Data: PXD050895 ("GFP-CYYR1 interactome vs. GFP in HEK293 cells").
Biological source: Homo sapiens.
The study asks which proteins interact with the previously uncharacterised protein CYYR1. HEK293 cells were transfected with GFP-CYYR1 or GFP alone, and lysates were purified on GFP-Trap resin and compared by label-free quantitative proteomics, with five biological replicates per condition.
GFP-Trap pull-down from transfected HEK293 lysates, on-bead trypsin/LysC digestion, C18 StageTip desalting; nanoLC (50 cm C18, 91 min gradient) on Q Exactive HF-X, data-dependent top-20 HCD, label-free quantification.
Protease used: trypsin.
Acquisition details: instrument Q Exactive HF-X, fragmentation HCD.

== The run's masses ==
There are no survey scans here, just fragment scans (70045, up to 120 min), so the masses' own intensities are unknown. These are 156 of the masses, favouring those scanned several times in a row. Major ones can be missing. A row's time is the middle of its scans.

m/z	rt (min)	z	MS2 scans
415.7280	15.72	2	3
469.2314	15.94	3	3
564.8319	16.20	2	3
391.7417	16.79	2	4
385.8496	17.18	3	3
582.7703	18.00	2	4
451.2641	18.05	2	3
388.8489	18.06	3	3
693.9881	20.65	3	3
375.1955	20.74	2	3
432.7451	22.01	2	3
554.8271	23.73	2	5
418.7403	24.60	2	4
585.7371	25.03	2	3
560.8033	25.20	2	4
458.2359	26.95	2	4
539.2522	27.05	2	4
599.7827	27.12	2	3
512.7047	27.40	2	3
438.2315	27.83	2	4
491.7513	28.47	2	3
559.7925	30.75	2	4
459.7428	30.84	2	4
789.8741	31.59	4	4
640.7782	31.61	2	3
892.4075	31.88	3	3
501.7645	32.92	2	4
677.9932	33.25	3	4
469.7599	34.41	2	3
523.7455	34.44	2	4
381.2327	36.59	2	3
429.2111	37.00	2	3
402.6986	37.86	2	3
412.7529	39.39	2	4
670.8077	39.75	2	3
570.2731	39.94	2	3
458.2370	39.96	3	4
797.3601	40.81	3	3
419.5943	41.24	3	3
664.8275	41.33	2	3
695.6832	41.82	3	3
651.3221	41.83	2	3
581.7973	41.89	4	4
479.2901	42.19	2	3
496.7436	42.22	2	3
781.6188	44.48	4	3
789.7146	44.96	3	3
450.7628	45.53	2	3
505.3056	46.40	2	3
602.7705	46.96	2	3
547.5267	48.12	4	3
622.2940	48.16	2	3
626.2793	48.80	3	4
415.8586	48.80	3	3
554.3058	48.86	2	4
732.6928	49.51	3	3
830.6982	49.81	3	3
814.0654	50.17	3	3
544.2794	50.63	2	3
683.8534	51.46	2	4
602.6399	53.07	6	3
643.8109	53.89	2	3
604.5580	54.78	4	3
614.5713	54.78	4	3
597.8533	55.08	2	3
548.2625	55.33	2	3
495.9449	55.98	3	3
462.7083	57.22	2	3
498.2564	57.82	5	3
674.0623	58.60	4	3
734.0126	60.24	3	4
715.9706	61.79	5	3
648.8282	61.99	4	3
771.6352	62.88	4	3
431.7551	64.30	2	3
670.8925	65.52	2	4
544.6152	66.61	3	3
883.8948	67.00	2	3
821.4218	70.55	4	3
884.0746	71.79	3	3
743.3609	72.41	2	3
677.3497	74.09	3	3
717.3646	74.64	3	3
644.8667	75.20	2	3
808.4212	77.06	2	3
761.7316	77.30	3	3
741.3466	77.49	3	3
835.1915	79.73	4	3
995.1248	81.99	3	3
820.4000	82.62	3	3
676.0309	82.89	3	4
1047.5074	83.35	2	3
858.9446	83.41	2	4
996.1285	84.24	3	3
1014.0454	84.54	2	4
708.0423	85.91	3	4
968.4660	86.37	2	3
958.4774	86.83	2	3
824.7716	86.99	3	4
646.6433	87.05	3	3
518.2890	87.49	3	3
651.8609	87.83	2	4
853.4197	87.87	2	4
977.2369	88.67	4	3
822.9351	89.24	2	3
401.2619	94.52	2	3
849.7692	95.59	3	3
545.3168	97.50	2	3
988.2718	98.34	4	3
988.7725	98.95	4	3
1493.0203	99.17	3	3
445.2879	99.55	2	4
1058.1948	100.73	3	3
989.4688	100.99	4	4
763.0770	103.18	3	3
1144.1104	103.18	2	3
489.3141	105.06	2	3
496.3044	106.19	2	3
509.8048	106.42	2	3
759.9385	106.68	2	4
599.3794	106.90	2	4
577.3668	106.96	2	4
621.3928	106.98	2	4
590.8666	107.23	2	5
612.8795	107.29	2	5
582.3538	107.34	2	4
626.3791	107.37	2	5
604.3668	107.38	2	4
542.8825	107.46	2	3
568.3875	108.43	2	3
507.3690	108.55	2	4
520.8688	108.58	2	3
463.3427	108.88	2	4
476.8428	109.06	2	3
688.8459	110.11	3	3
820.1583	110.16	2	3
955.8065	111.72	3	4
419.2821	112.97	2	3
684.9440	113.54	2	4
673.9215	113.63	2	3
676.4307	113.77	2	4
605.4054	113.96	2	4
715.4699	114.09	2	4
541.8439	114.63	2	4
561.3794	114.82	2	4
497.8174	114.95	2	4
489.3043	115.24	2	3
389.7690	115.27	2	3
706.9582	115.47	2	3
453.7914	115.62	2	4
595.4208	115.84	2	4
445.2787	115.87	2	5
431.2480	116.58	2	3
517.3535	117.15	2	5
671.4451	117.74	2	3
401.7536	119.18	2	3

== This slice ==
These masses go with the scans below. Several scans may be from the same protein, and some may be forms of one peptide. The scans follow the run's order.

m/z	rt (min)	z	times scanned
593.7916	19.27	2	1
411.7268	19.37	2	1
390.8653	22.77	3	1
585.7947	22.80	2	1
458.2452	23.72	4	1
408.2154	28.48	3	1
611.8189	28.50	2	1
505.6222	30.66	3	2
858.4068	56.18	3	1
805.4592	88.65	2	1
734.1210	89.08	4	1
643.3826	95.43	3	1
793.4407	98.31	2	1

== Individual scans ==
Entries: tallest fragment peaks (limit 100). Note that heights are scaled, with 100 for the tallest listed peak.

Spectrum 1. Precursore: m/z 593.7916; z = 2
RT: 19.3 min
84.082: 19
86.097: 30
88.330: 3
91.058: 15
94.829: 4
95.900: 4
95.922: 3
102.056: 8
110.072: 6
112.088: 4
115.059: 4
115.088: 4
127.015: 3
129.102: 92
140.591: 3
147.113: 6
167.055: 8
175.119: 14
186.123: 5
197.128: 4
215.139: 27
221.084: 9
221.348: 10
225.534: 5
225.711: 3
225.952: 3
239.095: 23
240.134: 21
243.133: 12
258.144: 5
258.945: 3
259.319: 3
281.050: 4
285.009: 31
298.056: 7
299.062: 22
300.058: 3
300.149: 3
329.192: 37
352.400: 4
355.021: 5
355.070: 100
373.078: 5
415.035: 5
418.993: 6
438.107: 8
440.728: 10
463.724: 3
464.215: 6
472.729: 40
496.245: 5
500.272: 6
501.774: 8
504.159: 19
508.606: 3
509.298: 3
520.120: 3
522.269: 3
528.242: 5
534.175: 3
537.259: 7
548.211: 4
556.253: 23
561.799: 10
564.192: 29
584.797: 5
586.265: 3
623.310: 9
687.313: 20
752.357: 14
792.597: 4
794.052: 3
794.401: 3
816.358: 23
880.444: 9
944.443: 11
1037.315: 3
Annotation: {"175.119": "y(1)", "586.265": "y(4)", "687.313": "y(5)", "816.358": "y(6)", "944.443": "y(7)", "472.729": "y(7)++", "243.133": "b(2)", "500.272": "b(4)", "522.269": "y(4)-CH4SO", "623.310": "y(5)-CH4SO", "752.357": "y(6)-CH4SO", "440.728": "y(7)-CH4SO++", "463.724": "y(7)-H2O++", "464.215": "y(7)-NH3++", "528.242": "y(8)-H2O++", "215.139": "a(2)", "84.082": "imm. K-NH3", "86.097": "imm. L/I", "102.056": "imm. E", "112.088": "imm. R-NH3"}
Matches:
- LEKETTM[Oxidation]YR (prob. 99%)

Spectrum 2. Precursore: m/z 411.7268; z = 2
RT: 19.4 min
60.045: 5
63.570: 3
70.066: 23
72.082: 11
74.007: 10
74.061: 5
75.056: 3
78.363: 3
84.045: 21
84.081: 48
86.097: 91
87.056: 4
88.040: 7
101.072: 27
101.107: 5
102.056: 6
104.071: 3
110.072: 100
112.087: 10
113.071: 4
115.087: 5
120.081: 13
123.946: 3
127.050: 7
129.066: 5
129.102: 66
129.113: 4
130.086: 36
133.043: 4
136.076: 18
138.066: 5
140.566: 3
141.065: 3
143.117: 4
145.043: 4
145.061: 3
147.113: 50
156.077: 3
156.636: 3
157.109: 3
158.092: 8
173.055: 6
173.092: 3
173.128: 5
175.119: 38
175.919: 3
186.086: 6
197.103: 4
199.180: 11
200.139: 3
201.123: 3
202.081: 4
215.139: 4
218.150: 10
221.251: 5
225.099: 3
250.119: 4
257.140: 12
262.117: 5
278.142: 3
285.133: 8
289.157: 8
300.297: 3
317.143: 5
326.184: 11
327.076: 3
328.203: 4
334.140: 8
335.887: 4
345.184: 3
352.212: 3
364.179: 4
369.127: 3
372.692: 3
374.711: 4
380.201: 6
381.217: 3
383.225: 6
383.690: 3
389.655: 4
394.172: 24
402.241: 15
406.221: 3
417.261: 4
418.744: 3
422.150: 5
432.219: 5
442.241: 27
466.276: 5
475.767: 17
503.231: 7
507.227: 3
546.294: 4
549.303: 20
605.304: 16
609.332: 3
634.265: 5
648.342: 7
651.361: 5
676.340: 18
Annotation: {"147.113": "y(1)", "218.150": "y(2)", "381.217": "y(3)", "442.241": "b(4)", "605.304": "b(5)", "676.340": "b(6)", "129.102": "y(1)-H2O", "130.086": "y(1)-NH3", "200.139": "y(2)-H2O", "201.123": "y(2)-NH3", "197.103": "b(2)-NH3", "648.342": "a(6)", "84.081": "imm. K-NH3", "86.097": "imm. L/I", "88.040": "imm. D", "101.107": "imm. K", "112.087": "imm. R-NH3", "129.113": "imm. R", "136.076": "imm. Y"}
Matches:
- GRLDYAK (prob. 95%)

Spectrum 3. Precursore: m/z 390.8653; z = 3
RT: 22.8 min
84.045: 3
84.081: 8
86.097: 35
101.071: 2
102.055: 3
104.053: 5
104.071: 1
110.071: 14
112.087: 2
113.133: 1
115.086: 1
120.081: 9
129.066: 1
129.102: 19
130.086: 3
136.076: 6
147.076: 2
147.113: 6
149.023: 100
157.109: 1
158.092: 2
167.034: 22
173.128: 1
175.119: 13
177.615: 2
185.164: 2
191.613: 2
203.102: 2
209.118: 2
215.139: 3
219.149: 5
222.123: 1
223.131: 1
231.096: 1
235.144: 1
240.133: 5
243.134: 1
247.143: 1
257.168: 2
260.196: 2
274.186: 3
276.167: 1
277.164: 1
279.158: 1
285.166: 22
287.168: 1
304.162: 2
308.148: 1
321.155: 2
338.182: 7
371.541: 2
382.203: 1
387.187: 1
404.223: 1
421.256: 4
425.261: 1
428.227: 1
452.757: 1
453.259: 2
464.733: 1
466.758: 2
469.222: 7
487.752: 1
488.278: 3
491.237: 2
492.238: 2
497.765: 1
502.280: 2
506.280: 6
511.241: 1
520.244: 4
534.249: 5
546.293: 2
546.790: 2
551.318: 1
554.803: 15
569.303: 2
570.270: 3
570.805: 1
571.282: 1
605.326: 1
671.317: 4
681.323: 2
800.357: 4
Compared with scan 1, this peptide measures about 15.99 Da lighter. Shared peaks include that scan's b(2) and y(1). Shifted by that mass, divided by the ion's charge: scan 1's y(4) to 570.270, y(5) to 671.317, y(6) to 800.357, y(7)++ to 464.733.
Annotation: {"175.119": "y(1)", "338.182": "y(2)", "469.222": "y(3)", "570.270": "y(4)", "671.317": "y(5)", "800.357": "y(6)", "464.733": "y(7)++", "243.134": "b(2)", "157.109": "y(1)-H2O", "158.092": "y(1)-NH3", "321.155": "y(2)-NH3", "520.244": "y(8)-H2O++", "215.139": "a(2)", "387.187": "int(EKE)", "84.045": "imm. E-H2O", "84.081": "imm. K-NH3", "86.097": "imm. L/I", "102.055": "imm. E", "104.053": "imm. M", "112.087": "imm. R-NH3", "136.076": "imm. Y"}
Matches:
- LEKETTMYR (prob. 99%)

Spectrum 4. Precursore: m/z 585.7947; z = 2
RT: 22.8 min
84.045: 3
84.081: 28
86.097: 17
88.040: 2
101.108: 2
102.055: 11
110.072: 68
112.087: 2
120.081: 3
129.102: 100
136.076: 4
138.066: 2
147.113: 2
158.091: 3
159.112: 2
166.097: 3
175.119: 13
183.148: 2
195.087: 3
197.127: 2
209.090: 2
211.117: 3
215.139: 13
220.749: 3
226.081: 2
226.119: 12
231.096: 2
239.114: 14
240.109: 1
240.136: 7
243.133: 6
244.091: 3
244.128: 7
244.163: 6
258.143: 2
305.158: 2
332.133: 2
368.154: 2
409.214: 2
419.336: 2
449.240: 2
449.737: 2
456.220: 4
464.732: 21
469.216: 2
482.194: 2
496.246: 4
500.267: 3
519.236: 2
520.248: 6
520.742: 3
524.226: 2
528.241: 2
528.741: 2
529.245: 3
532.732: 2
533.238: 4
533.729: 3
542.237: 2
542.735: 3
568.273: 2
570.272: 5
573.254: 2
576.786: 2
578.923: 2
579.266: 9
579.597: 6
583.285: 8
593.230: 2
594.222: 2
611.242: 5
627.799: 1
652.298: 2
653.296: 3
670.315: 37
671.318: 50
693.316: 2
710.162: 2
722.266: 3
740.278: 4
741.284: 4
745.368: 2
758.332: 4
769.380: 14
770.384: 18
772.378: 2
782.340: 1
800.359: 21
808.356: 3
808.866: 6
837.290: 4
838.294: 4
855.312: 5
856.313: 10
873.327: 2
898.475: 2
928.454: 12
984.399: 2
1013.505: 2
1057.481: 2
Same neutral mass as scan 3, in a different charge state and at about the same time. Recurring here: scan 3's b(2), y(1), y(3), y(4), y(5), y(6) and y(7)++.
Annotation: {"175.119": "y(1)", "469.216": "y(3)", "570.272": "y(4)", "671.318": "y(5)", "800.359": "y(6)", "928.454": "y(7)", "464.732": "y(7)++", "1057.481": "y(8)", "529.245": "y(8)++", "243.133": "b(2)", "500.267": "b(4)", "158.091": "y(1)-NH3", "653.296": "y(5)-H2O", "782.340": "y(6)-H2O", "456.220": "y(7)-NH3++", "520.248": "y(8)-H2O++", "520.742": "y(8)-NH3++", "215.139": "a(2)", "576.786": "precursor-H2O++", "84.045": "imm. E-H2O", "84.081": "imm. K-NH3", "86.097": "imm. L/I", "101.108": "imm. K", "102.055": "imm. E", "112.087": "imm. R-NH3", "136.076": "imm. Y"}
Matches:
- LEKETTMYR (prob. 99%)
Further peaks fit a co-eluting peptide: HTENEEDKVSSSSFR (3+, m/z 584.60): b(2) 239.114, b(3) 368.154, b(4) 482.194, y(5) 583.285, b(5) 611.242, y(6) 670.315, b(6) 740.278, y(7) 769.380, b(7) 855.312

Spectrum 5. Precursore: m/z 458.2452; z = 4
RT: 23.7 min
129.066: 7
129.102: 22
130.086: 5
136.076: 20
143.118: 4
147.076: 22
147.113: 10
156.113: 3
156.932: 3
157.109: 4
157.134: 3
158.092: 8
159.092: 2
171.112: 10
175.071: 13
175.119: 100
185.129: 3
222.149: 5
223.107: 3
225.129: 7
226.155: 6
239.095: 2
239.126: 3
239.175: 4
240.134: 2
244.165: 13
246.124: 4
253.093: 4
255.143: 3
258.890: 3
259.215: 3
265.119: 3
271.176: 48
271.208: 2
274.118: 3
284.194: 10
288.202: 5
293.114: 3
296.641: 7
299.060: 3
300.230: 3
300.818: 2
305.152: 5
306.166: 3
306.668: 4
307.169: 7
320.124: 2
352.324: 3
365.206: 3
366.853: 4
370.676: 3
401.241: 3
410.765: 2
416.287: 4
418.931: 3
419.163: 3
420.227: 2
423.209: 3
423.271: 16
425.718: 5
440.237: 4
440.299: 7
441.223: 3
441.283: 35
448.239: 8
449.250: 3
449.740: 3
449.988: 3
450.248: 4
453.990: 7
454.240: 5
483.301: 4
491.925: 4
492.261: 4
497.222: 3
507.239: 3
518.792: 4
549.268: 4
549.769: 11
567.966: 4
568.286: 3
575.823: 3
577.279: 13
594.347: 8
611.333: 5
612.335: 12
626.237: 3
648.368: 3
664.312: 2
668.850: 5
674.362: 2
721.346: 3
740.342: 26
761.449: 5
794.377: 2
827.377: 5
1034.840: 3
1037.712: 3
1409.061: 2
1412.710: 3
Annotation: {"147.113": "y(1)", "244.165": "y(2)", "594.347": "y(5)", "410.765": "y(7)++", "518.792": "y(9)++", "575.823": "y(10)++", "611.333": "y(11)++", "668.850": "y(12)++", "491.925": "y(13)+++", "567.966": "y(15)+++", "305.152": "b(5)++", "794.377": "b(7)", "129.102": "y(1)-H2O", "130.086": "y(1)-NH3", "226.155": "y(2)-H2O", "239.126": "b(4)-NH3++", "296.641": "b(5)-NH3++", "497.222": "b(9)-NH3++", "453.990": "precursor-NH3++++", "454.240": "precursor-NH3++++ isotope", "492.261": "y(13)+++ isotope"}
Matches:
- KDLHDANTDLIGRHPK (prob. 90%)

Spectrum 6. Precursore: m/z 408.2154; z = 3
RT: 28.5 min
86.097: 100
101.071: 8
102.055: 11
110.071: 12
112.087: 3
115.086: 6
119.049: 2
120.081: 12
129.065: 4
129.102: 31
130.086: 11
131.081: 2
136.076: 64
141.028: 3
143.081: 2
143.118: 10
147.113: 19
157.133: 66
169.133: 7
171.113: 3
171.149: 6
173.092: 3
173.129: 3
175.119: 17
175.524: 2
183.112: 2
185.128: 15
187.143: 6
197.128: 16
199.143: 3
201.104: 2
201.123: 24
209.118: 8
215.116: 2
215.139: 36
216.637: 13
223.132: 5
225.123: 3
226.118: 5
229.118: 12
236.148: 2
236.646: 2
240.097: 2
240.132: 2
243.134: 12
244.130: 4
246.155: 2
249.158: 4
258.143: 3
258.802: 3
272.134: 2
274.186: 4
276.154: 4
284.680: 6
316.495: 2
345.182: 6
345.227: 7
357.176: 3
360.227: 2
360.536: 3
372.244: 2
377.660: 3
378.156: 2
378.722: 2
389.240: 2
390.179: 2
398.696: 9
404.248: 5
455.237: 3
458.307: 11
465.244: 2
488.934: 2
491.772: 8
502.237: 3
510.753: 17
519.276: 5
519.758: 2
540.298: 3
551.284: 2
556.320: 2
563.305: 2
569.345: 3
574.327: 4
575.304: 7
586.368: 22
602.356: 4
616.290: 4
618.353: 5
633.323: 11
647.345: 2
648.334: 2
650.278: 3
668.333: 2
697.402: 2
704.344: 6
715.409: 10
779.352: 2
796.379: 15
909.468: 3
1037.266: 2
Annotation: {"147.113": "y(1)", "276.154": "y(2)", "404.248": "y(3)", "519.276": "y(4)", "633.323": "y(5)", "796.379": "y(6)", "398.696": "y(6)++", "909.468": "y(7)", "455.237": "y(7)++", "519.758": "y(8)++", "185.128": "b(2)", "129.102": "y(1)-H2O", "130.086": "y(1)-NH3", "258.143": "y(2)-H2O", "616.290": "y(5)-NH3", "779.352": "y(6)-NH3", "390.179": "y(6)-NH3++", "510.753": "y(8)-H2O++", "465.244": "b(8)-H2O++", "157.133": "a(2)", "215.139": "int(IE-CO)", "225.123": "int(IE-H2O)", "243.134": "int(IE)", "244.130": "int(DK)", "86.097": "imm. L/I", "102.055": "imm. E", "136.076": "imm. Y"}
Matches:
- AIELYNDKEK (prob. 99%)
Further peaks fit a co-eluting peptide: VEQLAVR (2+, m/z 407.74): y(1) 175.119, b(2) 229.118, y(2) 274.186, b(3) 357.176, y(4) 458.307, y(5) 586.368, y(6) 715.409

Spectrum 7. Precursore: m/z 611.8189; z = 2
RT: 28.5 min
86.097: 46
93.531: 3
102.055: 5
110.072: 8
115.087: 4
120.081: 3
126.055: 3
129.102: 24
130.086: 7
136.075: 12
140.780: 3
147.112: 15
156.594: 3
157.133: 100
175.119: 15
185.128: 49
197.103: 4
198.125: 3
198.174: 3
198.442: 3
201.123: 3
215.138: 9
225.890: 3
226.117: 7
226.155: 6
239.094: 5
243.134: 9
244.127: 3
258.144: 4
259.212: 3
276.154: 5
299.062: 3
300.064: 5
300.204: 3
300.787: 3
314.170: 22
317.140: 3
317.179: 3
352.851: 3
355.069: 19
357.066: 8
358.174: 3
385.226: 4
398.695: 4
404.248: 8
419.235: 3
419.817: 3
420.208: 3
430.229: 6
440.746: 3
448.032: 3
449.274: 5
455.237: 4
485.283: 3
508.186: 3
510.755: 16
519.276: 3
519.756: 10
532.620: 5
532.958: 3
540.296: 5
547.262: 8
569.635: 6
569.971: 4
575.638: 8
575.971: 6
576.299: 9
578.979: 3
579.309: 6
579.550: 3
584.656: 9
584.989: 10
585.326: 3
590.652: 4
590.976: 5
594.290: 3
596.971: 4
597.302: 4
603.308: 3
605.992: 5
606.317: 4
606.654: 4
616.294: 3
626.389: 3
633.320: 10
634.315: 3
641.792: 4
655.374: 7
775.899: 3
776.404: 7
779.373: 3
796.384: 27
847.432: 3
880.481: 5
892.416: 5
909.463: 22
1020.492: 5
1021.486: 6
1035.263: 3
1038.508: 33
Same neutral mass as scan 6, at another charge and at about the same time. Recurring here: that scan's y(3), y(4), y(5), y(6), y(6)++, y(7), y(7)++ and y(8)++.
Annotation: {"147.112": "y(1)", "276.154": "y(2)", "404.248": "y(3)", "519.276": "y(4)", "633.320": "y(5)", "796.384": "y(6)", "398.695": "y(6)++", "909.463": "y(7)", "455.237": "y(7)++", "1038.508": "y(8)", "519.756": "y(8)++", "576.299": "y(9)++", "185.128": "b(2)", "314.170": "b(3)", "129.102": "y(1)-H2O", "130.086": "y(1)-NH3", "258.144": "y(2)-H2O", "616.294": "y(5)-NH3", "1020.492": "y(8)-H2O", "1021.486": "y(8)-NH3", "510.755": "y(8)-H2O++", "157.133": "a(2)", "603.308": "precursor-NH3++", "215.138": "int(IE-CO)", "243.134": "int(IE)", "244.127": "int(DK)", "86.097": "imm. L/I", "102.055": "imm. E", "136.075": "imm. Y"}
Matches:
- AIELYNDKEK (prob. 99%)

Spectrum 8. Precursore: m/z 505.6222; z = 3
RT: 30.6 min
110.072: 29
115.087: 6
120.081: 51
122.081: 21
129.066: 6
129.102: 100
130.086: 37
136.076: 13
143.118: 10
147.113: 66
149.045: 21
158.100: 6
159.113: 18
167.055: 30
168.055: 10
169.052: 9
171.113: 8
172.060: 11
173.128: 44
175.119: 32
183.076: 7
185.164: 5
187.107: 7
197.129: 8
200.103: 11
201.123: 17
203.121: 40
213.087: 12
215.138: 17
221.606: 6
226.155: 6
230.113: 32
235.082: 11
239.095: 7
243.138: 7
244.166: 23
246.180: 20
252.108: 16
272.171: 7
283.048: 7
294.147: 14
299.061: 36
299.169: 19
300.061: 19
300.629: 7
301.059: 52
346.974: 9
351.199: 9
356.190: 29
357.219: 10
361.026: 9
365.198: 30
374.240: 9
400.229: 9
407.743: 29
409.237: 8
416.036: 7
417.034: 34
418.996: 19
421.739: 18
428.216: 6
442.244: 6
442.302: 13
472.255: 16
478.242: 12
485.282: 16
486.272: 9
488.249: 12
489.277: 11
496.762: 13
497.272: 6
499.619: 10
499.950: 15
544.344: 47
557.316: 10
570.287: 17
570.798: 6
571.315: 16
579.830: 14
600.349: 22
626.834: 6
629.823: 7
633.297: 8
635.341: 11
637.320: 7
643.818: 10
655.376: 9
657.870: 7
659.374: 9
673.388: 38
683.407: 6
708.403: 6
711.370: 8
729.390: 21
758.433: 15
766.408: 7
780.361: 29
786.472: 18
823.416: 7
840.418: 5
Annotation: {"147.113": "y(1)", "246.180": "y(2)", "374.240": "y(3)", "244.166": "y(4)++", "544.344": "y(5)", "673.388": "y(6)", "786.472": "y(7)", "657.870": "y(11)++", "201.123": "b(2)", "357.219": "b(3)", "472.255": "b(4)", "600.349": "b(5)", "729.390": "b(6)", "365.198": "b(6)++", "421.739": "b(7)++", "571.315": "b(10)++", "635.341": "b(11)++", "129.102": "y(1)-H2O", "130.086": "y(1)-NH3", "655.376": "y(6)-H2O", "711.370": "b(6)-H2O", "356.190": "b(6)-H2O++", "626.834": "b(11)-NH3++", "173.128": "a(2)", "499.619": "precursor-H2O+++", "499.950": "precursor-NH3+++", "299.169": "int(GLQ)", "400.229": "int(RDK)", "428.216": "int(EGLQ)"}
Matches:
- TVRDKELEGLQVK (prob. 99%)

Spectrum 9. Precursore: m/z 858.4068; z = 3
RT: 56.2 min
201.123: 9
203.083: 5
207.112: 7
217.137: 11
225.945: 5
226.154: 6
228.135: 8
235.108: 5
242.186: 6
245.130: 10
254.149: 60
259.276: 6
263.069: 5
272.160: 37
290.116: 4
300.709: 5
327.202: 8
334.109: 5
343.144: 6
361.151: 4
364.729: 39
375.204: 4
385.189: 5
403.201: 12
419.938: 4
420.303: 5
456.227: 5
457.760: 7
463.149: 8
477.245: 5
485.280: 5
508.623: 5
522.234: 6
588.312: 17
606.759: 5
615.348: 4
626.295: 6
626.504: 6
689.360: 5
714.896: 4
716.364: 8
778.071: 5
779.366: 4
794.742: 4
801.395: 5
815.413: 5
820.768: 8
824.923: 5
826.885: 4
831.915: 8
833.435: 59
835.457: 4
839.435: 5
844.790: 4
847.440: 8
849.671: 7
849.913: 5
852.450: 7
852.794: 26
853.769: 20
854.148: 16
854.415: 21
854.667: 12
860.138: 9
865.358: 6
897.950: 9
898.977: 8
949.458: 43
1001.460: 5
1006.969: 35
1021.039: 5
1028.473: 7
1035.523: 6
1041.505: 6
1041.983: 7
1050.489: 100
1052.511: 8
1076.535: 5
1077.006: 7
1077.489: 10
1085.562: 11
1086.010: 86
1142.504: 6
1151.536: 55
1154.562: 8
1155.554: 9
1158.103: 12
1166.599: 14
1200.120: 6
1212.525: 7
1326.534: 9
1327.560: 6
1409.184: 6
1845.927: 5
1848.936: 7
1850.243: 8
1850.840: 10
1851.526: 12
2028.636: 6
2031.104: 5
Annotation: {"615.348": "y(5)", "833.435": "y(15)++", "897.950": "y(16)++", "949.458": "y(17)++", "1006.969": "y(18)++", "1050.489": "y(19)++", "1086.010": "y(20)++", "1151.536": "y(21)++", "272.160": "b(3)", "403.201": "b(4)", "1028.473": "b(20)++", "824.923": "y(15)-NH3++", "1041.983": "y(19)-NH3++", "1077.006": "y(20)-H2O++", "1077.489": "y(20)-NH3++", "1142.504": "y(21)-H2O++", "254.149": "b(3)-H2O", "385.189": "b(4)-H2O", "456.227": "b(5)-H2O", "375.204": "a(4)", "201.123": "int(SI)", "203.083": "int(MA)", "217.137": "int(IM-CO)", "228.135": "int(LN)", "245.130": "int(IM)", "290.116": "int(MAS)"}
Matches:
- ASIMASDCEPALNQAEGRNPTLER (prob. 90%)

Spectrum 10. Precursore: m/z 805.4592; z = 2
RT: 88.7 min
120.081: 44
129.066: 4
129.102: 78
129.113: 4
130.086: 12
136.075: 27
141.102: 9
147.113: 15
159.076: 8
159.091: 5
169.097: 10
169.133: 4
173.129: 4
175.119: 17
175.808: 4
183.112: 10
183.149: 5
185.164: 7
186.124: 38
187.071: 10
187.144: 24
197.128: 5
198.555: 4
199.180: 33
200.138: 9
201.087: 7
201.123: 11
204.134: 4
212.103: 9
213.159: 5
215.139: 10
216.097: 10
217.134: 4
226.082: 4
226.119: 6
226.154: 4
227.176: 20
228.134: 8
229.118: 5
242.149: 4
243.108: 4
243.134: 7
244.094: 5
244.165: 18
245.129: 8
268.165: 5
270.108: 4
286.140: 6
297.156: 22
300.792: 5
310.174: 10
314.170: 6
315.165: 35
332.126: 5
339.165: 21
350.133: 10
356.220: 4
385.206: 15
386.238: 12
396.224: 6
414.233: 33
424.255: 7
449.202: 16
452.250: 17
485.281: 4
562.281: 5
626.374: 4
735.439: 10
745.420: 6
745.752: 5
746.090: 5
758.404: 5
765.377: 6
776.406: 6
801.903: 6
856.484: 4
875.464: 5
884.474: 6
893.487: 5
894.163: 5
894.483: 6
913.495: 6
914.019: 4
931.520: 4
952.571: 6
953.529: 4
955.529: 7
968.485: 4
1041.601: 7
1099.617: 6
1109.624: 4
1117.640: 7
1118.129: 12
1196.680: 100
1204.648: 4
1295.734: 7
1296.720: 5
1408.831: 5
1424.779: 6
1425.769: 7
Annotation: {"175.119": "y(1)", "952.571": "y(8)", "1099.617": "y(9)", "1196.680": "y(10)", "1295.734": "y(11)", "1424.779": "y(12)", "186.124": "b(2)", "315.165": "b(3)", "414.233": "b(4)", "169.097": "b(2)-NH3", "297.156": "b(3)-H2O", "396.224": "b(4)-H2O", "386.238": "a(4)", "120.081": "imm. F", "129.113": "imm. R"}
Matches:
- GKEVPFFSVLLFAR (prob. 90%)

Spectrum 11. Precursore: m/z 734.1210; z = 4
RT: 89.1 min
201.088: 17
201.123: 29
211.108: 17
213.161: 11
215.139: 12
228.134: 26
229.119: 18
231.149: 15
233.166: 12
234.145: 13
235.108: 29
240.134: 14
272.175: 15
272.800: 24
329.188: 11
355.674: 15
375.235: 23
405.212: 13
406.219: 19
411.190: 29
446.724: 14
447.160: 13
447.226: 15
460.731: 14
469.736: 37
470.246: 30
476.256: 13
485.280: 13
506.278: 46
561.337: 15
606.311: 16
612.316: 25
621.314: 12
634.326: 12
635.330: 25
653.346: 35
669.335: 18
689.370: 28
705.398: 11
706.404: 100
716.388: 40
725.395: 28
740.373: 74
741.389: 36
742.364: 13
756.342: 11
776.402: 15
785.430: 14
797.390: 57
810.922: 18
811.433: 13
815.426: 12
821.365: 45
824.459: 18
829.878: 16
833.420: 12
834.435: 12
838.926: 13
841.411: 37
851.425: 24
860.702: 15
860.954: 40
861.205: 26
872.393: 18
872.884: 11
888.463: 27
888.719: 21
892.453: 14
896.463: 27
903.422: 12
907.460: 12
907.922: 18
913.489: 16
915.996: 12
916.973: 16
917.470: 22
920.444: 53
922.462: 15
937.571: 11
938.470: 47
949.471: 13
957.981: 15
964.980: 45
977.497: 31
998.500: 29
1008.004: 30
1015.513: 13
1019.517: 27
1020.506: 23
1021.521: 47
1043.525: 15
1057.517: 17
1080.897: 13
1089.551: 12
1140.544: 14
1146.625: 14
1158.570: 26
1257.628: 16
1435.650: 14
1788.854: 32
Annotation: {"375.235": "y(3)", "506.278": "y(4)", "653.346": "y(5)", "740.373": "y(6)", "841.411": "y(7)", "938.470": "y(8)", "469.736": "y(8)++", "1158.570": "y(10)", "1257.628": "y(11)", "957.981": "y(17)++", "949.471": "y(25)+++", "821.365": "b(7)", "411.190": "b(7)++", "920.444": "b(8)", "460.731": "b(8)++", "1019.517": "b(9)", "1435.650": "b(13)", "838.926": "b(15)++", "888.463": "b(16)++", "916.973": "b(17)++", "998.500": "b(18)++", "635.330": "y(5)-H2O", "1140.544": "y(10)-H2O", "741.389": "y(13)-NH3++", "903.422": "b(8)-NH3", "228.134": "a(3)", "917.470": "b(17)++ isotope"}
Matches:
- SPAHWNQVVSEAEKIVGYPTSFMSLR (prob. 99%)

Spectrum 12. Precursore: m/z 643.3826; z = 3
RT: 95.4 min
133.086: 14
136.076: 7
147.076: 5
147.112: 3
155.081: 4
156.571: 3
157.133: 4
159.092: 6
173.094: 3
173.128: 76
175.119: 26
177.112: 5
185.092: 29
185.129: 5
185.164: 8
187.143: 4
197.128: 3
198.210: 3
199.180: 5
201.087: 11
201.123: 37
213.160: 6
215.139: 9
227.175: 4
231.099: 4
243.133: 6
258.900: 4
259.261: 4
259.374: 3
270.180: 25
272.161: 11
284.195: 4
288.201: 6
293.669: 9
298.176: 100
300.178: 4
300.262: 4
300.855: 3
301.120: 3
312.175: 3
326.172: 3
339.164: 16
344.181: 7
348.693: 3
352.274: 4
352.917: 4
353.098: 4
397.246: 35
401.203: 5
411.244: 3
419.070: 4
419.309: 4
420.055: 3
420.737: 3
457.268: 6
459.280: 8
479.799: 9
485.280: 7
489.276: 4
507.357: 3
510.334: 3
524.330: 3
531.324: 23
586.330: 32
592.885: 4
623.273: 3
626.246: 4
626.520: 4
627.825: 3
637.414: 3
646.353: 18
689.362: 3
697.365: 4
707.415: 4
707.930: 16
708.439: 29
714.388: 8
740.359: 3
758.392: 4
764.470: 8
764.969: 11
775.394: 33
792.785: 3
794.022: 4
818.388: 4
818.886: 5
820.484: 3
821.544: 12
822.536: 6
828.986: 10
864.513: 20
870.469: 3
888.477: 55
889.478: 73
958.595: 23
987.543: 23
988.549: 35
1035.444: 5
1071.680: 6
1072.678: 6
Annotation: {"175.119": "y(1)", "312.175": "y(2)", "411.244": "y(3)", "524.330": "y(4)", "637.414": "y(5)", "821.544": "y(7)", "958.595": "y(8)", "479.799": "y(8)++", "1071.680": "y(9)", "592.885": "y(10)++", "707.930": "y(12)++", "764.470": "y(13)++", "828.986": "y(14)++", "864.513": "y(15)++", "201.123": "b(2)", "272.161": "b(3)", "401.203": "b(4)", "820.484": "y(14)-NH3++", "173.128": "a(2)", "326.172": "int(EIT-H2O)", "344.181": "int(EIT)", "457.268": "int(ITEL)", "764.969": "y(13)++ isotope", "1072.678": "y(9) isotope"}
Matches:
- SLAEITELIHIALLVHR (prob. 99%)

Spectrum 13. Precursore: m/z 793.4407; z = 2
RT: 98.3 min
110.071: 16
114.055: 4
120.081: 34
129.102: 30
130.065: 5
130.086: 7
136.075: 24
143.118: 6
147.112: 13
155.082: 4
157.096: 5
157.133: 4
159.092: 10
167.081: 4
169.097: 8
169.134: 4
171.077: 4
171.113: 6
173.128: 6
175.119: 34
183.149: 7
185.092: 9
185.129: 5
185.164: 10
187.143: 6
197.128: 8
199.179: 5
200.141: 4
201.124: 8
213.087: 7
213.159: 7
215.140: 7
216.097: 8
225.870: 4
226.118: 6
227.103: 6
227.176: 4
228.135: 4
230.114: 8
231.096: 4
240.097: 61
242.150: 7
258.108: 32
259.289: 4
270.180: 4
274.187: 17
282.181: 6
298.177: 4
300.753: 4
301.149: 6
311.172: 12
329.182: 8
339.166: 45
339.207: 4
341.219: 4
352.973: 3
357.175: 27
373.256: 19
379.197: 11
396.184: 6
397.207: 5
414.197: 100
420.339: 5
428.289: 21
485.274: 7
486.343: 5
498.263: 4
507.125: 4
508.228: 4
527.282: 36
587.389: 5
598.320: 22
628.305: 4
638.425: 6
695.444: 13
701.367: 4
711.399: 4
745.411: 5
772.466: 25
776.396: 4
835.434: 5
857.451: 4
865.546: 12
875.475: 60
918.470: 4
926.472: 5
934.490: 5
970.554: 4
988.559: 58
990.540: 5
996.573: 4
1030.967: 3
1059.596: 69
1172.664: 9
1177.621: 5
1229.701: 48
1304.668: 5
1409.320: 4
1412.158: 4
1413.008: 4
Annotation: {"175.119": "y(1)", "274.187": "y(2)", "373.256": "y(3)", "486.343": "y(4)", "587.389": "y(5)", "772.466": "y(7)", "875.475": "y(8)", "988.559": "y(9)", "1059.596": "y(10)", "1229.701": "y(12)", "114.055": "b(1)", "171.077": "b(2)", "258.108": "b(3)", "357.175": "b(4)", "414.197": "b(5)", "527.282": "b(6)", "598.320": "b(7)", "711.399": "b(8)", "970.554": "y(9)-H2O", "240.097": "b(3)-H2O", "339.166": "b(4)-H2O", "396.184": "b(5)-H2O", "230.114": "a(3)", "329.182": "a(4)", "129.102": "int(VG-CO)", "143.118": "int(GL-CO)", "157.096": "int(VG)", "157.133": "int(LA-CO)", "171.113": "int(GL)", "185.129": "int(LA)", "185.164": "int(LV-CO)", "187.143": "int(TL-CO)", "197.128": "int(TL-H2O)", "213.159": "int(LV)", "215.140": "int(TL)", "242.150": "int(GLA)", "270.180": "int(VGL)", "301.149": "int(GSVG)", "341.219": "int(VGLA)"}
Matches:
- [Acetyl]-AGSVGLALCGQTLVVR (prob. 99%)

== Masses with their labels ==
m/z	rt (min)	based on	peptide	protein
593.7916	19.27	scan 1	LEKETTM[Oxidation]YR	TXLNA
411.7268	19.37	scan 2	GRLDYAK	PDSS2
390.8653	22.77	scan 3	LEKETTMYR	TXLNA
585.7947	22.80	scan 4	LEKETTMYR	TXLNA
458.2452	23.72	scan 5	KDLHDANTDLIGRHPK	SLC16A1
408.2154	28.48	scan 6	AIELYNDKEK	OTULIN
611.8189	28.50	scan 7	AIELYNDKEK	OTULIN
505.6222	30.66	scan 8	TVRDKELEGLQVK	TXLNA
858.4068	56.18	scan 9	ASIMASDCEPALNQAEGRNPTLER	NCDN
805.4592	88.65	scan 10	GKEVPFFSVLLFAR	OTULIN
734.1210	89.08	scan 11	SPAHWNQVVSEAEKIVGYPTSFMSLR	PDSS2
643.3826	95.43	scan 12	SLAEITELIHIALLVHR	PDSS2
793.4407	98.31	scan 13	[Acetyl]-AGSVGLALCGQTLVVR	WDR4

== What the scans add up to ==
- Scans 1, 3, 4 and 8: 2 peptides of Alpha-taxilin (TXLNA, P40222). These scans cover residues 425-433 and 451-463 of its 546 residues.
- Scans 2, 11 and 12: 3 peptides of All trans-polyprenyl-diphosphate synthase PDSS2 (PDSS2, Q86YH6). These scans cover residues 45-70, 147-163 and 341-347 of its 399 residues.
- Scans 6, 7 and 10: 2 peptides of Ubiquitin thioesterase otulin (OTULIN, Q96BN8). These scans cover residues 240-263 of its 352 residues.